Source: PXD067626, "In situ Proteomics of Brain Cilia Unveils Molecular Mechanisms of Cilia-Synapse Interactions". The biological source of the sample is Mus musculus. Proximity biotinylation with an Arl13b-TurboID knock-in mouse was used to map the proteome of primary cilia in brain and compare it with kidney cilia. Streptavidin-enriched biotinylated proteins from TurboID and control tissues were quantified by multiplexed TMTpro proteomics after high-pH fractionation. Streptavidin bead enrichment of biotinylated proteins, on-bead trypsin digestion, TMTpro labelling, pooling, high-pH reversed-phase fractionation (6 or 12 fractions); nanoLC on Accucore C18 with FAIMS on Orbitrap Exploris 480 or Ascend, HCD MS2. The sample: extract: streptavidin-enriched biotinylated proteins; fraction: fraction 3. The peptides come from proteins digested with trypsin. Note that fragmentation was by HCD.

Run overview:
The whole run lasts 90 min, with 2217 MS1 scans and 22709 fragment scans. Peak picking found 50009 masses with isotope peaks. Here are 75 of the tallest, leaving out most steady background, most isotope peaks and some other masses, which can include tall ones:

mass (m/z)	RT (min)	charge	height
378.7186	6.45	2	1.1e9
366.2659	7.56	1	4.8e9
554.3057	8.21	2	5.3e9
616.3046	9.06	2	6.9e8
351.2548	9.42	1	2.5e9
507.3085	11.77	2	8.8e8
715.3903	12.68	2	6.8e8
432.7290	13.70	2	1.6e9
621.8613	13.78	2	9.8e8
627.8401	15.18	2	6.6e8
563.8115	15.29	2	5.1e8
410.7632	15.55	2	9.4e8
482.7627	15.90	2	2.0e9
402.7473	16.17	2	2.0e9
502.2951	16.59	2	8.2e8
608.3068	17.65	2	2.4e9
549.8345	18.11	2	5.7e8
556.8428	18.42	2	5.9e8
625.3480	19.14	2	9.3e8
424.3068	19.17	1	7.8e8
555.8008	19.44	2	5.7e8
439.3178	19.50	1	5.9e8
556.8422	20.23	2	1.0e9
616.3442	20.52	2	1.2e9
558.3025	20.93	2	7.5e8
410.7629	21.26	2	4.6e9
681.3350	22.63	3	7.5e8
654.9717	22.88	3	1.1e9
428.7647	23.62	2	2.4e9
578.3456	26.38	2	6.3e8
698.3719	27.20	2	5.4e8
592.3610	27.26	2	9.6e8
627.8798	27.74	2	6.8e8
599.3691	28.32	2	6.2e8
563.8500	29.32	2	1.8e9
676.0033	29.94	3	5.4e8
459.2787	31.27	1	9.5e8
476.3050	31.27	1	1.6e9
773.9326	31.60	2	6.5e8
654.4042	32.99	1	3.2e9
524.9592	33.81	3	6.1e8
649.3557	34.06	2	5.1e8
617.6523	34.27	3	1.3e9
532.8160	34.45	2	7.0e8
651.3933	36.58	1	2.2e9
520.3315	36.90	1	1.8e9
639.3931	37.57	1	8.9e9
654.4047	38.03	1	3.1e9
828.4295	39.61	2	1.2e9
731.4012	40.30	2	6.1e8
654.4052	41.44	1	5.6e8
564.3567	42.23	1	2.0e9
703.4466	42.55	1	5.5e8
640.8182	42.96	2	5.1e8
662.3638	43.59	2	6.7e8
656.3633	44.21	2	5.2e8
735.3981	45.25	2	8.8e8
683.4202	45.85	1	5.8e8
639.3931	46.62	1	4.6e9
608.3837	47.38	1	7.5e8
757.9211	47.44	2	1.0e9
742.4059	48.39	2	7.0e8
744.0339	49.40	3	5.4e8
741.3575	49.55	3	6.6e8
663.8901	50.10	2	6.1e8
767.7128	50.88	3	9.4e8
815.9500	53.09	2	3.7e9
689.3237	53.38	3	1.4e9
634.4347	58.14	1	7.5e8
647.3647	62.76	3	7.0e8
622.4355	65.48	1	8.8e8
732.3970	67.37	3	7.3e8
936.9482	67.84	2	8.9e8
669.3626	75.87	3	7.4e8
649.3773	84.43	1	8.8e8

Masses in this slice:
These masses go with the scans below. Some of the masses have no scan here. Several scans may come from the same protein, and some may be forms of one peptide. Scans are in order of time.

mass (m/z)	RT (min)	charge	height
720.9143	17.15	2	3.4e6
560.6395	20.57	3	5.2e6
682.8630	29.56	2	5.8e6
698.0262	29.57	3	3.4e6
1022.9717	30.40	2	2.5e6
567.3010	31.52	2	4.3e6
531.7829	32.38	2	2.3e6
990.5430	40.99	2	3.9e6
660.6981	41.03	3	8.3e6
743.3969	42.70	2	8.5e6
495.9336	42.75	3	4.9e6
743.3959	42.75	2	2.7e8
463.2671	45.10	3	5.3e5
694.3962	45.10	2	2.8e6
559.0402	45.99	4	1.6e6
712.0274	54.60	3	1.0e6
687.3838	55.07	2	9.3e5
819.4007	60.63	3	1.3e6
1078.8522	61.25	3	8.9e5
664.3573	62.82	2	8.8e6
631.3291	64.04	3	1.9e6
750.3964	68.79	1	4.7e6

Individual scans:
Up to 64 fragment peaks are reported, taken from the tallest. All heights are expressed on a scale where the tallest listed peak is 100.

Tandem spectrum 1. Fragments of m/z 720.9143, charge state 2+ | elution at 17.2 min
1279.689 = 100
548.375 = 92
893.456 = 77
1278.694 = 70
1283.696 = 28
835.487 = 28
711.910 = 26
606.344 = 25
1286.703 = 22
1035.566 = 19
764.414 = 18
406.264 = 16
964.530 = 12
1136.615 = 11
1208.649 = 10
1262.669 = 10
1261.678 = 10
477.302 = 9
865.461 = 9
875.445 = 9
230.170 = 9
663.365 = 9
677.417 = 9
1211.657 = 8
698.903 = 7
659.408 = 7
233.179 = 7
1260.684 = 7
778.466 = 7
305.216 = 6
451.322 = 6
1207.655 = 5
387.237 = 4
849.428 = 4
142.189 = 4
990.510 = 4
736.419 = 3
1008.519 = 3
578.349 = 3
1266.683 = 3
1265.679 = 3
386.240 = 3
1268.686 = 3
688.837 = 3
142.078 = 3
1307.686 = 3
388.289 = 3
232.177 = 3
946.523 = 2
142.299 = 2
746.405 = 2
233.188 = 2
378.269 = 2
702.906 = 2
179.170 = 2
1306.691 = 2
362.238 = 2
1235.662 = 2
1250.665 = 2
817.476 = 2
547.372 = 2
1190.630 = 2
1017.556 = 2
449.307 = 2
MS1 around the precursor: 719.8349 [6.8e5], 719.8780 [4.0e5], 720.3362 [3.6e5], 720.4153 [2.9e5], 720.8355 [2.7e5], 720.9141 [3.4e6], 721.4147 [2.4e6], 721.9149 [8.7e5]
Leading candidate: (tmtpro)-TAEGTEPK(tmtpro)
Estimated probability: 99%
From: Ankyrin-2 (Ank2, Q8C8R3)
Fragment matches: 305.216: intact tag | 378.269: a1 | 406.264: b1 | 449.307: a2 | 451.322: y1 | 477.302: b2 | 548.375: y2 | 578.349: a3 | 606.344: b3 | 659.408: y3-H2O | 663.365: b4 | 677.417: y3 | 711.910: p-H2O^2 | 736.419: a5 | 746.405: b5-H2O | 764.414: b5 | 778.466: y4 | 817.476: y5-H2O | 835.487: y5 | 865.461: a6 | 875.445: b6-H2O | 893.456: b6 | 946.523: y6-H2O | 964.530: y6 | 990.510: b7 | 1017.556: y7-H2O | 1035.566: y7

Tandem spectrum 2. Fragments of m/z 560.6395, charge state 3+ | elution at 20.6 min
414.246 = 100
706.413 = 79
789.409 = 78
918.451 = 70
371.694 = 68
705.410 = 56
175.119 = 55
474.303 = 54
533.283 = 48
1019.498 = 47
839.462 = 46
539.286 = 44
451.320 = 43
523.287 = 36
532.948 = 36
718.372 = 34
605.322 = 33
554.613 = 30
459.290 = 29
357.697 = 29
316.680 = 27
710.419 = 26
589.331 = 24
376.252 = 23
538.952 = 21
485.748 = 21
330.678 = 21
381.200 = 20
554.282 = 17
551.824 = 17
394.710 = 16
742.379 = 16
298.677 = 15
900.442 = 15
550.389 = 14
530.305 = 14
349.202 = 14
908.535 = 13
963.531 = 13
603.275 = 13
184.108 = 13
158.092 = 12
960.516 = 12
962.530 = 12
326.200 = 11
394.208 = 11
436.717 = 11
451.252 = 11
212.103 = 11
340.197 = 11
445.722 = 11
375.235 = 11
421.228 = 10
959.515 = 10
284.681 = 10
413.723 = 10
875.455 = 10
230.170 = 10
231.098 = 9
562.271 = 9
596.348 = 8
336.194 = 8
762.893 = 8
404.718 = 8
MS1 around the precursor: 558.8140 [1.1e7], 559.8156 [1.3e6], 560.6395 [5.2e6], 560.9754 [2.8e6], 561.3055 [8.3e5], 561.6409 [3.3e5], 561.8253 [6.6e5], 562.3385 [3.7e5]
Leading candidate: (tmtpro)-QGDHVEC(cam)VK(tmtpro)
Estimated probability: 99%
From: Ankyrin-2 (Ank2, Q8C8R3)
Fragment matches: 371.694: b4^2 | 421.228: b5^2 | 451.320: y1 | 485.748: b6^2 | 550.389: y2 | 605.322: b3 | 710.419: y3 | 742.379: b4 | 839.462: y4

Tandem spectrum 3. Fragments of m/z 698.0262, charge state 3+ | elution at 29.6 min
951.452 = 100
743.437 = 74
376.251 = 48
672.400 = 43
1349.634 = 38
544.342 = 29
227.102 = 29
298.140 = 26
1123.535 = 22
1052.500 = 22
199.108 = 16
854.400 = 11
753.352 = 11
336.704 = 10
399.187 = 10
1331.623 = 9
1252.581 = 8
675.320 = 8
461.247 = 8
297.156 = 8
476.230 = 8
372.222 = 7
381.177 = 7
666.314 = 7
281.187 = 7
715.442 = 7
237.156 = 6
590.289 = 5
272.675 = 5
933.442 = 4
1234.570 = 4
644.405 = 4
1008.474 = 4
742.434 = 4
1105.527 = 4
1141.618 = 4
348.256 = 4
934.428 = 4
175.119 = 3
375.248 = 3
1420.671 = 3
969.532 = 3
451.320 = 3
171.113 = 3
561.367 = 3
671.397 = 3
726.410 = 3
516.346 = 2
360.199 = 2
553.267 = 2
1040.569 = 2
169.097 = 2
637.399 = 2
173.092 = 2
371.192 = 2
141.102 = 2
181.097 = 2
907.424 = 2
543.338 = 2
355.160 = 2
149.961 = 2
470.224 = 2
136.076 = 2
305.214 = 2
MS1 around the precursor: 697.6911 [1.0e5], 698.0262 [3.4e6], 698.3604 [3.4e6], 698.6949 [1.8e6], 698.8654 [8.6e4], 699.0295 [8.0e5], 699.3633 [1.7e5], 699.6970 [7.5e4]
Leading candidate: (tmtpro)-APAQAPEATPTYETGQR
Estimated probability: 99%
From: Tuberin (Tsc2, Q61037)
Fragment matches: 136.076: imm(Y) | 141.102: int PA-CO | 169.097: int PA | 171.113: int TP-CO | 173.092: int AT | 175.119: y1 | 181.097: int TP-H2O | 199.108: int TP | 227.102: int PE | 297.156: int PAQ | 298.140: int APE | 305.214: intact tag | 348.256: a1 | 360.199: y3 | 371.192: int ATPT | 376.251: b1 | 399.187: int PEAT | 461.247: y4 | 476.230: y8^2 | 516.346: a3 | 544.342: b3 | 553.267: y10-H2O^2 | 590.289: y5 | 644.405: a4 | 666.314: y12-H2O^2 | 672.400: b4 | 675.320: y12^2 | 715.442: a5 | 726.410: b5-NH3 | 743.437: b5 | 753.352: y6 | 854.400: y7 | 933.442: y8-H2O | 934.428: y8-NH3 | 951.452: y8 | 969.532: b7 | 1040.569: b8 | 1052.500: y9 | 1105.527: y10-H2O | 1123.535: y10 | 1141.618: b9 | 1234.570: y11-H2O | 1252.581: y11 | 1331.623: y12-H2O | 1349.634: y12 | 1420.671: y13

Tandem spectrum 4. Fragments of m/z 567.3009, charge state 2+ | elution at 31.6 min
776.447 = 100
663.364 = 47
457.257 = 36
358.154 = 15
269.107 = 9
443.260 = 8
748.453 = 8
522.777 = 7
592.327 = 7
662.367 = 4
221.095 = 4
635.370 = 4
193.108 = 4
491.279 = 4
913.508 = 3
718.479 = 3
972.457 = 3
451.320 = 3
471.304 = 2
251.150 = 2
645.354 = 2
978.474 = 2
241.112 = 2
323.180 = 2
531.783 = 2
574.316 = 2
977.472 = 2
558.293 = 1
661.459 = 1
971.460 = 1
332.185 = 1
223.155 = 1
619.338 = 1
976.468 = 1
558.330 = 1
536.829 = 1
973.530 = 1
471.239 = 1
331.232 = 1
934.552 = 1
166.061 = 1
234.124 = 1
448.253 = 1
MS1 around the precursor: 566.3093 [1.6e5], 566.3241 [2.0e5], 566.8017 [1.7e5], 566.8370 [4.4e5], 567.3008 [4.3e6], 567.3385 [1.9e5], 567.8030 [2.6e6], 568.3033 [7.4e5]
Leading candidate: (tmtpro)-GETALHMA
Estimated probability: 99%
From: Ankyrin-2 (Ank2, Q8C8R3) (or a close relative)
Fragment matches: 221.095: y2 | 223.155: int LH-CO | 241.112: int HM-CO | 251.150: int LH | 269.107: int HM | 358.154: y3 | 448.253: b6-H2O^2 | 457.257: b6^2 | 471.239: y4 | 491.279: b2 | 522.777: b7^2 | 558.293: p-H2O^2 | 574.316: b3-H2O | 592.327: b3 | 635.370: a4 | 645.354: b4-H2O | 663.364: b4 | 748.453: a5 | 776.447: b5 | 913.508: b6

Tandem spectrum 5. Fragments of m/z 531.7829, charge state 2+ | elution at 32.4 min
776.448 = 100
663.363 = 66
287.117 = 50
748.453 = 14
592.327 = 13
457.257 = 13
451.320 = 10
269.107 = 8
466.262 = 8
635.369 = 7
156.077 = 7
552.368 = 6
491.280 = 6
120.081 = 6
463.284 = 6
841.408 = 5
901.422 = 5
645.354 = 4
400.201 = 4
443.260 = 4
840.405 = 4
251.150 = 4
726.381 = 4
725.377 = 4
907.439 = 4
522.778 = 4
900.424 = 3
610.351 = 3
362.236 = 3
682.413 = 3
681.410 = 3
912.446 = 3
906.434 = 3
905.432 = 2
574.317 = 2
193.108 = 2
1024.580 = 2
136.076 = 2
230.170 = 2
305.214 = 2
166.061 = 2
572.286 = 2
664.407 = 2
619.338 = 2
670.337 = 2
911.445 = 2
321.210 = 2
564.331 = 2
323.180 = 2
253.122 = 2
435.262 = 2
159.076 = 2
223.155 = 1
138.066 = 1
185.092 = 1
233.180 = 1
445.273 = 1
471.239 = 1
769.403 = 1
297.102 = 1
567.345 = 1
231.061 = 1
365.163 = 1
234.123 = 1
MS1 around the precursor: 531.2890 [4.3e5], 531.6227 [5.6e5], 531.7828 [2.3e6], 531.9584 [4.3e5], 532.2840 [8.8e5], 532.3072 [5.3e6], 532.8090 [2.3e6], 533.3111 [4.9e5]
Against scan 4, this peptide measures about 71.04 Da lighter. Recurring here: scan 4's b2, b3, b4, b5 and b6^2. Moved by the same mass: that scan's y3 to 287.117 (y2 here), y4 to 400.201 (y3 here).
Leading candidate: (tmtpro)-GETALHM
Estimated probability: 99%
From: Ankyrin-2 (Ank2, Q8C8R3) (or a close relative)
Fragment matches: 223.155: int LH-CO | 251.150: int LH | 269.107: y2-H2O | 287.117: y2 | 305.214: intact tag | 362.236: b1 | 400.201: y3 | 457.257: b6^2 | 463.284: a2 | 471.239: y4 | 491.280: b2 | 522.778: p-H2O^2 | 564.331: a3 | 572.286: y5 | 574.317: b3-H2O | 592.327: b3 | 635.369: a4 | 645.354: b4-H2O | 663.363: b4 | 748.453: a5 | 776.448: b5

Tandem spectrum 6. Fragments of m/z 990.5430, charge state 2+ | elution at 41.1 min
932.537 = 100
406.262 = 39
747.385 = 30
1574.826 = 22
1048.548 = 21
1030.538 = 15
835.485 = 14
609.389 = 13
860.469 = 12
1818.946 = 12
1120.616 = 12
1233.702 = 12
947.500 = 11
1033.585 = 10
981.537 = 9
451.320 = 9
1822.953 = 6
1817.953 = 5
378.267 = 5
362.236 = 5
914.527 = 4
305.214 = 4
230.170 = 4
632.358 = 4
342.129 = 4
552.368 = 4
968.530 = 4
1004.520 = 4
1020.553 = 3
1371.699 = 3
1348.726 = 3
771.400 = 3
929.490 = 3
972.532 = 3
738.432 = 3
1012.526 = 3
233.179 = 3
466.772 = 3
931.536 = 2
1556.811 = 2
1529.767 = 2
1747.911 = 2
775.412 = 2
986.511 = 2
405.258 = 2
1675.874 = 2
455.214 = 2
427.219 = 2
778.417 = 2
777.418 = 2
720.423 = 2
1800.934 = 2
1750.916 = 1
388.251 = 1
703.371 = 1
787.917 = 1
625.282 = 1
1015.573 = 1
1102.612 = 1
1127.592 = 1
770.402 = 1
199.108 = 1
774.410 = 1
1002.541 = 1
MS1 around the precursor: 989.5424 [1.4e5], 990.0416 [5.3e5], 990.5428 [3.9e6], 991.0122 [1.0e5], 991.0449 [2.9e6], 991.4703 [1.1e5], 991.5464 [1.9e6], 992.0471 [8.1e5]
Leading candidate: (tmtpro)-TPEDISTPPEGTK(tmtpro)
Estimated probability: 99%
From: Ankyrin-2 (Ank2, Q8C8R3)
Fragment matches: 199.108: int TP | 305.214: intact tag | 342.129: int PED | 378.267: a1 | 406.262: b1 | 451.320: y1 | 455.214: int PEDI | 466.772: y6^2 | 552.368: y2 | 609.389: y3 | 632.358: b3 | 720.423: y4-H2O | 738.432: y4 | 747.385: b4 | 787.917: y12^2 | 835.485: y5 | 860.469: b5 | 914.527: y6-H2O | 929.490: b6-H2O | 932.537: y6 | 947.500: b6 | 981.537: p-H2O^2 | 1015.573: y7-H2O | 1020.553: a7 | 1030.538: b7-H2O | 1033.585: y7 | 1048.548: b7 | 1102.612: y8-H2O | 1120.616: y8 | 1127.592: b8-H2O | 1233.702: y9 | 1348.726: y10 | 1371.699: b10 | 1529.767: b12 | 1556.811: y12-H2O | 1574.826: y12

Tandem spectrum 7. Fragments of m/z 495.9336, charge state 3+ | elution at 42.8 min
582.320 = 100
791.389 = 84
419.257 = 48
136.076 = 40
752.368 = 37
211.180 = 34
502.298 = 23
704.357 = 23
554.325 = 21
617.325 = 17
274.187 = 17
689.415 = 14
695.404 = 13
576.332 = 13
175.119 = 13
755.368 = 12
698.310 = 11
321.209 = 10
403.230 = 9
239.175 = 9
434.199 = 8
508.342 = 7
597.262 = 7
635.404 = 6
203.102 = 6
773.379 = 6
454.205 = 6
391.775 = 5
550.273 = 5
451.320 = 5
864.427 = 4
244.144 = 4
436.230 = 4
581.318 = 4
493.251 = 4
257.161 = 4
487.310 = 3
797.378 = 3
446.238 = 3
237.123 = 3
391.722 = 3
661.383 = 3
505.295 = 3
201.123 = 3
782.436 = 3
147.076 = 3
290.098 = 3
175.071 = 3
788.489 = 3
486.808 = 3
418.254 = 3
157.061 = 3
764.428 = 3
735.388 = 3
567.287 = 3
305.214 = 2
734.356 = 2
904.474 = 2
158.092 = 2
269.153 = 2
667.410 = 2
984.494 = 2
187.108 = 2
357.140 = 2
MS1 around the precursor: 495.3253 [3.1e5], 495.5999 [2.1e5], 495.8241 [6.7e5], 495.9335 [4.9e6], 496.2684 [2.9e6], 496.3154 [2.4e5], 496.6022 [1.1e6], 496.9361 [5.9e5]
Leading candidate: (tmtpro)-NYLSSDVEVR
Estimated probability: 99%
From: Glycerol-3-phosphate dehydrogenase, mitochondrial (Gpd2, Q64521)
Fragment matches: 136.076: imm(Y) | 147.076: int SS-CO | 157.061: int SS-H2O | 158.092: y1-NH3 | 175.071: int SS | 175.119: y1 | 201.123: int LS | 257.161: y2-NH3 | 274.187: y2 | 290.098: int SSD | 305.214: intact tag | 403.230: y3 | 419.257: b1 | 502.298: y4 | 554.325: a2 | 582.320: b2 | 617.325: y5 | 667.410: a3 | 695.404: b3 | 704.357: y6 | 764.428: b4-H2O | 773.379: y7-H2O | 782.436: b4 | 791.389: y7 | 904.474: y8 | 984.494: b6

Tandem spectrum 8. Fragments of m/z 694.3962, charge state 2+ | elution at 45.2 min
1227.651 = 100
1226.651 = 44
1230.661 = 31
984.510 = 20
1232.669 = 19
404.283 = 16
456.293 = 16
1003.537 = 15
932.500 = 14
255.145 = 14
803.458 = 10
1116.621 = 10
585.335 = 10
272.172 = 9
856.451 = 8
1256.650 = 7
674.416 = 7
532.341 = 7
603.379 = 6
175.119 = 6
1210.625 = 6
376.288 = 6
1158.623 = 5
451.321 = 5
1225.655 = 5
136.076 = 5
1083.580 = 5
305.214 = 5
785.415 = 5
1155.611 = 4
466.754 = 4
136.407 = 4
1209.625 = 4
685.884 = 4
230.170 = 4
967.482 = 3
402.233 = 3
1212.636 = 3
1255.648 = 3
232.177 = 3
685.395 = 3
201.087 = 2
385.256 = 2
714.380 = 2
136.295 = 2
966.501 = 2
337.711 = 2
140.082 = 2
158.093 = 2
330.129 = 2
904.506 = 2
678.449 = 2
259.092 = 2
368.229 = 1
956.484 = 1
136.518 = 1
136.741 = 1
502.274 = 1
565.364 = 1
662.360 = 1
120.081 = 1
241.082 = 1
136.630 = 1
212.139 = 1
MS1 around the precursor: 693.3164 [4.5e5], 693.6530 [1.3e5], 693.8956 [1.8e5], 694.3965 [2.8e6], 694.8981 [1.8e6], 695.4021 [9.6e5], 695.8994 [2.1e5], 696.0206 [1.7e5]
Leading candidate: (tmtpro)-VQAAEEALPR
Estimated probability: 99%
From: Glycerol-3-phosphate dehydrogenase, mitochondrial (Gpd2, Q64521)
Fragment matches: 158.093: y1-NH3 | 175.119: y1 | 201.087: int AE | 241.082: int EE-H2O | 255.145: y2-NH3 | 259.092: int EE | 272.172: y2 | 305.214: intact tag | 330.129: int AEE | 368.229: y3-NH3 | 376.288: a1 | 385.256: y3 | 404.283: b1 | 456.293: y4 | 532.341: b2 | 585.335: y5 | 603.379: b3 | 674.416: b4 | 685.395: p-H2O^2 | 685.884: p-NH3^2 | 714.380: y6 | 785.415: y7 | 803.458: b5 | 856.451: y8 | 904.506: a6 | 932.500: b6 | 966.501: y9-H2O | 967.482: y9-NH3 | 984.510: y9 | 1003.537: b7 | 1116.621: b8

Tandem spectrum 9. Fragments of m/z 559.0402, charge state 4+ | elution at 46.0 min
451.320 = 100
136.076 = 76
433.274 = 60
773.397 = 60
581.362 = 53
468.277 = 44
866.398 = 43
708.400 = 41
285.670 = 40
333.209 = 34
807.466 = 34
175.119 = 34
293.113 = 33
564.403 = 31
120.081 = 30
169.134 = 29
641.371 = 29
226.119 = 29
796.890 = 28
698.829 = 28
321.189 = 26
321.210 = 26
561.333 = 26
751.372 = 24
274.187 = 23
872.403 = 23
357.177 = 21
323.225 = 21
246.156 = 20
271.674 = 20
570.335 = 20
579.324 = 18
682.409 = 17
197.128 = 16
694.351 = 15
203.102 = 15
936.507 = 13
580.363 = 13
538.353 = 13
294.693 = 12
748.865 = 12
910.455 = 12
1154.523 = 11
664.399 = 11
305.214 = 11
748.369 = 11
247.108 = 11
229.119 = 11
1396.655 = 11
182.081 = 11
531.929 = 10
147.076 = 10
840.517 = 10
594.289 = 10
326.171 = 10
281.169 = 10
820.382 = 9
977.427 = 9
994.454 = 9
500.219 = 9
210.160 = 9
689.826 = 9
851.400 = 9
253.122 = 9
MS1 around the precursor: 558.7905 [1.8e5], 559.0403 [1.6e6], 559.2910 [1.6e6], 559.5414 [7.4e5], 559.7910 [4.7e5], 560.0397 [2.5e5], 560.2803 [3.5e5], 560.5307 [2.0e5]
Leading candidate: (tmtpro)-QHAPVEIDEHPC(cam)IEVR
Estimated probability: 99%
From: Ankyrin-2 (Ank2, Q8C8R3)
Fragment matches: 175.119: y1 | 274.187: y2 | 285.670: b2^2 | 305.214: intact tag | 321.189: b3^2 | 326.171: int PVE | 433.274: b1 | 500.219: int PC(cam)IE | 570.335: b2 | 641.371: b3 | 689.826: y11-H2O^2 | 698.829: y11^2 | 748.369: y12^2 | 748.865: y12^2 M+1 | 773.397: y6 | 796.890: y13^2 | 910.455: y7 | 1154.523: y9 | 1396.655: y11

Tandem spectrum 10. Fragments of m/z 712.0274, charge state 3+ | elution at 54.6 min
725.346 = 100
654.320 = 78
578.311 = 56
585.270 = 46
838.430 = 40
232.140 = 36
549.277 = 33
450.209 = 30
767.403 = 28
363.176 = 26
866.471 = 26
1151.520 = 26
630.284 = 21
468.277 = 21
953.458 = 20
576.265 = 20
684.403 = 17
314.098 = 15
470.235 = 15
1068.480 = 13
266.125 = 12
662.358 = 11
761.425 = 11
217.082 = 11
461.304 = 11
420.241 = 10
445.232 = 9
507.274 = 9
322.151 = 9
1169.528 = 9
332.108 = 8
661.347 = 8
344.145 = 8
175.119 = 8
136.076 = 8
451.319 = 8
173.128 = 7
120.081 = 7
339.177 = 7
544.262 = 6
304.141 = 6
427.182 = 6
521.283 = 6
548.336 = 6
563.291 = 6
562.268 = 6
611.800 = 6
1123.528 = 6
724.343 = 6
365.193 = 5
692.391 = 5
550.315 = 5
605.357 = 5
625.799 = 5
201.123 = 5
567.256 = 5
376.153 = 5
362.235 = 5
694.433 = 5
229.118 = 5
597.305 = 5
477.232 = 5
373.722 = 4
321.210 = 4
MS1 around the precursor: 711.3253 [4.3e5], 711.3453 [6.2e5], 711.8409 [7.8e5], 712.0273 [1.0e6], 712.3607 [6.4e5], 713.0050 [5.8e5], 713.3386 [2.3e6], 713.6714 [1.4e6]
Leading candidate: (tmtpro)-DSAM(ox)IDDTVVIPSHQVS
Estimated probability: 99%
From: Ankyrin-2 (Ank2, Q8C8R3)
Fragment matches: 173.128: int TV-CO | 201.123: int TV | 217.082: int DT | 229.118: int ID | 266.125: int HQ | 304.141: int PSH-H2O | 314.098: int DDT-H2O | 322.151: int PSH | 332.108: int DDT | 344.145: int IDD | 365.193: int HQV | 376.153: int M(ox)ID | 420.241: b1 | 450.209: int PSHQ | 470.235: y4 | 507.274: b2 | 549.277: int PSHQV | 550.315: a3 | 578.311: b3 | 654.320: y6 | 661.347: b4-CH4SO | 725.346: b4 | 767.403: y7 | 838.430: b5 | 866.471: y8 | 953.458: b6 | 1068.480: b7 | 1151.520: b8-H2O | 1169.528: b8

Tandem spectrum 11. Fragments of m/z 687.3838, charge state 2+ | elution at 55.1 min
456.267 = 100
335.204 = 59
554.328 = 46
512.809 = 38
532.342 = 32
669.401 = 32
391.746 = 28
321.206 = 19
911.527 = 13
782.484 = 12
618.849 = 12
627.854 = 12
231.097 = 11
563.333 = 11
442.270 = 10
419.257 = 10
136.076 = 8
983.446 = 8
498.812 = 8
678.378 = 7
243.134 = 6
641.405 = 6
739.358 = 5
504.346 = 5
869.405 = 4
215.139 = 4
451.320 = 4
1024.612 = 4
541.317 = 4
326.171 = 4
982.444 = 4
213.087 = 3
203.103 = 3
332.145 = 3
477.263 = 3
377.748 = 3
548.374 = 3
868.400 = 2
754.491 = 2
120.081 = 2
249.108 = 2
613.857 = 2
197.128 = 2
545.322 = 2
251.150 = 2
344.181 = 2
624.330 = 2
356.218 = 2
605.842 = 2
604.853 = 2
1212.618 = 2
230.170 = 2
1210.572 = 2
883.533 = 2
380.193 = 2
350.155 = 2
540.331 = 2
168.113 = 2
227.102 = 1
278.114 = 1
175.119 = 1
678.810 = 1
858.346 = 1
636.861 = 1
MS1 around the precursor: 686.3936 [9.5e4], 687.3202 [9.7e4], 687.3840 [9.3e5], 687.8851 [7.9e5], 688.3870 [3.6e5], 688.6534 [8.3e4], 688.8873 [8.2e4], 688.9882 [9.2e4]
Leading candidate: (tmtpro)-NLHLELTET
Estimated probability: 99%
From: Tuberin (Tsc2, Q61037)
Fragment matches: 197.128: int LT-H2O | 215.139: int LT | 231.097: y2-H2O | 243.134: int LE | 249.108: y2 | 251.150: int LH | 326.171: int ELT-H2O | 332.145: y3-H2O | 344.181: int ELT | 350.155: y3 | 356.218: int LEL | 380.193: int HLE | 391.746: b4^2 | 419.257: b1 | 456.267: b5^2 | 504.346: a2 | 512.809: b6^2 | 532.342: b2 | 554.328: b7-H2O^2 | 563.333: b7^2 | 618.849: b8-H2O^2 | 627.854: b8^2 | 641.405: a3 | 669.401: b3 | 678.378: p-H2O^2 | 754.491: a4 | 782.484: b4 | 883.533: a5 | 911.527: b5 | 1024.612: b6

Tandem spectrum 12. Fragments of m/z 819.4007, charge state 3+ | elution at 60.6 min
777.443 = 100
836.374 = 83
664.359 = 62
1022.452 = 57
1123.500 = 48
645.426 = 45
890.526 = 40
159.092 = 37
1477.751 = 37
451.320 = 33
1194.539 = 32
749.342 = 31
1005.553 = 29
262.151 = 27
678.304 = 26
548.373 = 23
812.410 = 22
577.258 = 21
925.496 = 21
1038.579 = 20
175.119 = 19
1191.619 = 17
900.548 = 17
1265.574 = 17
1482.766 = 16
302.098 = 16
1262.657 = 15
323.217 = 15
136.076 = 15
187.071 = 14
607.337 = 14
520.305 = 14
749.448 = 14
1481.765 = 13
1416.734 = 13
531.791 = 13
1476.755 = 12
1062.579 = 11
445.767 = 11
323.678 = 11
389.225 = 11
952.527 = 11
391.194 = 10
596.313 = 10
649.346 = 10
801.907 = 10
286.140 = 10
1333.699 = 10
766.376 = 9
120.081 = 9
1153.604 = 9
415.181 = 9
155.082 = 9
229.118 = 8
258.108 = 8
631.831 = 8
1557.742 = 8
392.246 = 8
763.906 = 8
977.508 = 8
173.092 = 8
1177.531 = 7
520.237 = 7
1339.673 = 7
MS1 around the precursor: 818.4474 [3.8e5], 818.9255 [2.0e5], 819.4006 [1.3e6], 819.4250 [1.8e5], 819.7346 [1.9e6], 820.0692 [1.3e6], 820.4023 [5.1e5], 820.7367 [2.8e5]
Leading candidate: (tmtpro)-SQSGILDGEAATWSATGEESR
Estimated probability: 99%
From: Tuberin (Tsc2, Q61037)
Fragment matches: 155.082: int AT-H2O | 159.092: imm(W) | 173.092: int AT | 175.119: y1 | 187.071: int GE | 229.118: int LD | 258.108: int GEA | 262.151: y2 | 286.140: int LDG | 302.098: int DGE | 391.194: y3 | 392.246: b1 | 415.181: int LDGE | 520.237: y4 | 520.305: b2 | 577.258: y5 | 607.337: b3 | 664.359: b4 | 678.304: y6 | 749.342: y7 | 749.448: a5 | 777.443: b5 | 836.374: y8 | 890.526: b6 | 1005.553: b7 | 1022.452: y9 | 1062.579: b8 | 1123.500: y10 | 1191.619: b9 | 1194.539: y11 | 1262.657: b10 | 1265.574: y12 | 1333.699: b11 | 1416.734: b12-H2O

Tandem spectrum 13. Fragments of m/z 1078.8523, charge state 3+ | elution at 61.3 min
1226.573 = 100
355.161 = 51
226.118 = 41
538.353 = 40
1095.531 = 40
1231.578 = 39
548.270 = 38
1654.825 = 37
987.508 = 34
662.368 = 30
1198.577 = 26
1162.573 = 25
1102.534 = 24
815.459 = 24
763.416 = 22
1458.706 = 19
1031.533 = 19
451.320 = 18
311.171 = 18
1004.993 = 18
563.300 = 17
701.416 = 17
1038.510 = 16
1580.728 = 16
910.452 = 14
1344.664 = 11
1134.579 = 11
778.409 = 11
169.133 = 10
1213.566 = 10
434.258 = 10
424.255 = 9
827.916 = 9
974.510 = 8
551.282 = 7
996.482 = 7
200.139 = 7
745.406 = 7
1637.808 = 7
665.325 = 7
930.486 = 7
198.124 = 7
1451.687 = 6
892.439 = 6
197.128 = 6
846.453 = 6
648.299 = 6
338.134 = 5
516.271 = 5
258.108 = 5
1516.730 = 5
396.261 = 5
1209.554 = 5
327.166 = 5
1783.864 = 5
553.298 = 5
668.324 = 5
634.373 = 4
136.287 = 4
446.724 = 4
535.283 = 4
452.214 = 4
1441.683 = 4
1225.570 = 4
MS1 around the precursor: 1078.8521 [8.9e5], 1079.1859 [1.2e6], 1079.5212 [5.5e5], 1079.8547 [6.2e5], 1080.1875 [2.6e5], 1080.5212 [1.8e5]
Leading candidate: (tmtpro)-EEVTM(ox)QGMPQEPVNIEDGDNYSK(tmtpro)
Estimated probability: 99%
From: Ankyrin-2 (Ank2, Q8C8R3)
Fragment matches: 169.133: int PV-CO | 197.128: int PV | 198.124: int PQ-CO | 226.118: int PQ | 258.108: int QE | 311.171: int PVN | 355.161: int PQE | 424.255: int PVNI | 434.258: b1 | 451.320: y1 | 452.214: int PQEP | 538.353: y2 | 551.282: int PQEPV | 553.298: int PVNIE | 563.300: b2 | 634.373: a3 | 662.368: b3 | 665.325: int PQEPVN | 668.324: int PVNIED | 701.416: y3 | 745.406: b4-H2O | 763.416: b4 | 815.459: y4 | 827.916: y12^2 | 846.453: b5-CH4SO | 892.439: y13^2 | 910.452: b5 | 930.486: y5 | 974.510: b6-CH4SO | 987.508: y6 | 996.482: y15-NH3^2 | 1004.993: y15^2 | 1031.533: b7-CH4SO | 1038.510: b6 | 1095.531: b7 | 1102.534: y7 | 1162.573: b8-CH4SO | 1198.577: a8 | 1209.554: b8-NH3 | 1213.566: y8-H2O | 1226.573: b8 | 1231.578: y8 | 1344.664: y9 | 1441.683: y10-NH3 | 1451.687: b10 | 1458.706: y10 | 1516.730: b11-CH4SO | 1580.728: b11 | 1637.808: y12-NH3 | 1654.825: y12 | 1783.864: y13

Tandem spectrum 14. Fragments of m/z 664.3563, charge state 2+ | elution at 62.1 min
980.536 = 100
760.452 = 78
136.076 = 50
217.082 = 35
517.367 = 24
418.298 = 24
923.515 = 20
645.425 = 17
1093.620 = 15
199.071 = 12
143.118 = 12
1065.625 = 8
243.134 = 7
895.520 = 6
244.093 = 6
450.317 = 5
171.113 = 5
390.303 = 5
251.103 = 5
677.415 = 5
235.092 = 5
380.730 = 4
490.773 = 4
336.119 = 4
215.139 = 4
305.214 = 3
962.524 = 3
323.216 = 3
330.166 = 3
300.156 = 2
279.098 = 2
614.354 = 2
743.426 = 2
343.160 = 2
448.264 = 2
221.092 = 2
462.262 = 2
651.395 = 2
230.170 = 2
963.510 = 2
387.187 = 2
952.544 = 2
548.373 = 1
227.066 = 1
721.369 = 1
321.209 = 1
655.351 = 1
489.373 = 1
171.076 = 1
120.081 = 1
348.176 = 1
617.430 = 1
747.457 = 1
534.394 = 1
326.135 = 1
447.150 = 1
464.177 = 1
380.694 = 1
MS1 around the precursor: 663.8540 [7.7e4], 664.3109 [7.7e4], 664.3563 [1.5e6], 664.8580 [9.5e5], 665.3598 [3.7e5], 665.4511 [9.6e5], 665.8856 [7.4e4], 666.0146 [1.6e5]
Leading candidate: (tmtpro)-LVQDYGLES
Estimated probability: 99%
From: Glycerol-3-phosphate dehydrogenase, mitochondrial (Gpd2, Q64521)
Fragment matches: 136.076: imm(Y) | 143.118: int GL-CO | 171.113: int GL | 215.139: int LE-CO | 217.082: y2-H2O | 221.092: int YG | 235.092: y2 | 243.134: int LE | 244.093: int QD | 251.103: int DY-CO | 279.098: int DY | 300.156: int GLE | 305.214: intact tag | 330.166: y3-H2O | 336.119: int DYG | 343.160: int VQD | 348.176: y3 | 387.187: y4-H2O | 390.303: a1 | 418.298: b1 | 464.177: int QDYG | 489.373: a2 | 517.367: b2 | 617.430: a3 | 645.425: b3 | 655.351: p-H2O^2 | 743.426: b4-NH3 | 760.452: b4 | 895.520: a5 | 923.515: b5 | 952.544: a6 | 962.524: b6-H2O | 963.510: b6-NH3 | 980.536: b6 | 1065.625: a7 | 1093.620: b7

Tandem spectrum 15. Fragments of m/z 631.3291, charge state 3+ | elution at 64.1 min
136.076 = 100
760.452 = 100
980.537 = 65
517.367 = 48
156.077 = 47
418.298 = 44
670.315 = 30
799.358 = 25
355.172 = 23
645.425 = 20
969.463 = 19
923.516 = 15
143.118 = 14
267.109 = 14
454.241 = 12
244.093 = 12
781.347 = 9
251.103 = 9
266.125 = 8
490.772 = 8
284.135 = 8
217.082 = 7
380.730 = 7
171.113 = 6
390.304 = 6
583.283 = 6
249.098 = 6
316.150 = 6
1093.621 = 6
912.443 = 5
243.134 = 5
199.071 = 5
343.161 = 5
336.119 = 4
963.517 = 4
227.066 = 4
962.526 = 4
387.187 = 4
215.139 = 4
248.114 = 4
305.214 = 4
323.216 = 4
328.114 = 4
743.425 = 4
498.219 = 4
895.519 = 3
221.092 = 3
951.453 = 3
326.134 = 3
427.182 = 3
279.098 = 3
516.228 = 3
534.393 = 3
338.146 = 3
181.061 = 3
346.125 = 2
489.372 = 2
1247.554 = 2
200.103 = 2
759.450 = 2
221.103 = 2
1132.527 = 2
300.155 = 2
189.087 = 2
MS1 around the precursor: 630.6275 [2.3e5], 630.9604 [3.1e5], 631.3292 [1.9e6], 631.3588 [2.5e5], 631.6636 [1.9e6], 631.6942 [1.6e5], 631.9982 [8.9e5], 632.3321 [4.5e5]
Compared with scan 14, the neutral mass is about 564.27 Da heavier. The peaks in common include scan 14's b1, b2, b3, b4, b5, b6 and b7. Shifted by that mass: that scan's y2 to 799.358 (y7 here), y3 to 912.443 (y8 here).
Leading candidate: (tmtpro)-LVQDYGLESEVAQH
Estimated probability: 99%
From: Glycerol-3-phosphate dehydrogenase, mitochondrial (Gpd2, Q64521)
Fragment matches: 136.076: imm(Y) | 143.118: int GL-CO | 156.077: y1 | 171.113: int GL | 189.087: int ES-CO | 199.071: int ES-H2O | 200.103: int AQ | 215.139: int LE-CO | 217.082: int ES | 221.092: int YG | 243.134: int LE | 244.093: int QD | 251.103: int DY-CO | 266.125: y2-H2O | 267.109: y2-NH3 | 279.098: int DY | 284.135: y2 | 300.155: int GLE | 305.214: intact tag | 316.150: int SEV | 328.114: int ESE-H2O | 336.119: int DYG | 338.146: y3-NH3 | 343.161: int VQD | 346.125: int ESE | 355.172: y3 | 387.187: int GLES | 390.304: a1 | 418.298: b1 | 454.241: y4 | 489.372: a2 | 517.367: b2 | 583.283: y5 | 645.425: b3 | 670.315: y6 | 743.425: b4-NH3 | 760.452: b4 | 781.347: y7-H2O | 799.358: y7 | 895.519: a5 | 912.443: y8 | 923.516: b5 | 951.453: y9-H2O | 962.526: b6-H2O | 963.517: b6-NH3 | 969.463: y9 | 980.537: b6 | 1093.621: b7 | 1132.527: y10 | 1247.554: y11

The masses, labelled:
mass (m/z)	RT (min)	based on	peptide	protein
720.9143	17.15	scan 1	(tmtpro)-TAEGTEPK(tmtpro)	Ank2
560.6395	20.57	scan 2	(tmtpro)-QGDHVEC(cam)VK(tmtpro)	Ank2
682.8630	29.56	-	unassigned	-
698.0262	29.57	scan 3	(tmtpro)-APAQAPEATPTYETGQR	Tsc2
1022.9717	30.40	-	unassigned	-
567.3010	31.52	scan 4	(tmtpro)-GETALHMA	Ank2 (or a close relative)
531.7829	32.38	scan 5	(tmtpro)-GETALHM	Ank2 (or a close relative)
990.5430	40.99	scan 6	(tmtpro)-TPEDISTPPEGTK(tmtpro)	Ank2
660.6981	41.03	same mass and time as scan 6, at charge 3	(tmtpro)-TPEDISTPPEGTK(tmtpro)	Ank2
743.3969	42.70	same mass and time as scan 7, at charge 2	(tmtpro)-NYLSSDVEVR	Gpd2
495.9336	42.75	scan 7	(tmtpro)-NYLSSDVEVR	Gpd2
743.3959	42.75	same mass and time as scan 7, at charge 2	(tmtpro)-NYLSSDVEVR	Gpd2
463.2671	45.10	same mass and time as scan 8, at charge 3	(tmtpro)-VQAAEEALPR	Gpd2
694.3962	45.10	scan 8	(tmtpro)-VQAAEEALPR	Gpd2
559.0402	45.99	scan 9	(tmtpro)-QHAPVEIDEHPC(cam)IEVR	Ank2
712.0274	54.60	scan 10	(tmtpro)-DSAM(ox)IDDTVVIPSHQVS	Ank2
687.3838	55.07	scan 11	(tmtpro)-NLHLELTET	Tsc2
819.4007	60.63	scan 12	(tmtpro)-SQSGILDGEAATWSATGEESR	Tsc2
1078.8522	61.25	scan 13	(tmtpro)-EEVTM(ox)QGMPQEPVNIEDGDNYSK(tmtpro)	Ank2
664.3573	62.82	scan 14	(tmtpro)-LVQDYGLES	Gpd2
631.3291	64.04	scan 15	(tmtpro)-LVQDYGLESEVAQH	Gpd2
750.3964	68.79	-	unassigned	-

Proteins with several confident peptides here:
- Scans 1, 2, 4, 5, 6, 9, 10 and 13: 8 peptides of Ankyrin-2 (Ank2, Q8C8R3). These scans cover residues 341-349, 464-471, 918-934, 1571-1586, 2350-2357, 3739-3751 and 3857-3879 of its 3898 residues. 2 of the peptides could also come from a close relative.
- Scans 3, 11 and 12: 3 peptides of Tuberin (Tsc2, Q61037). These scans cover residues 1017-1025, 1419-1439 and 1784-1800 of its 1814 residues.
- Scans 7, 8, 14 and 15: 4 peptides of Glycerol-3-phosphate dehydrogenase, mitochondrial (Gpd2, Q64521). These scans cover residues 381-390, 483-496 and 563-572 of its 727 residues.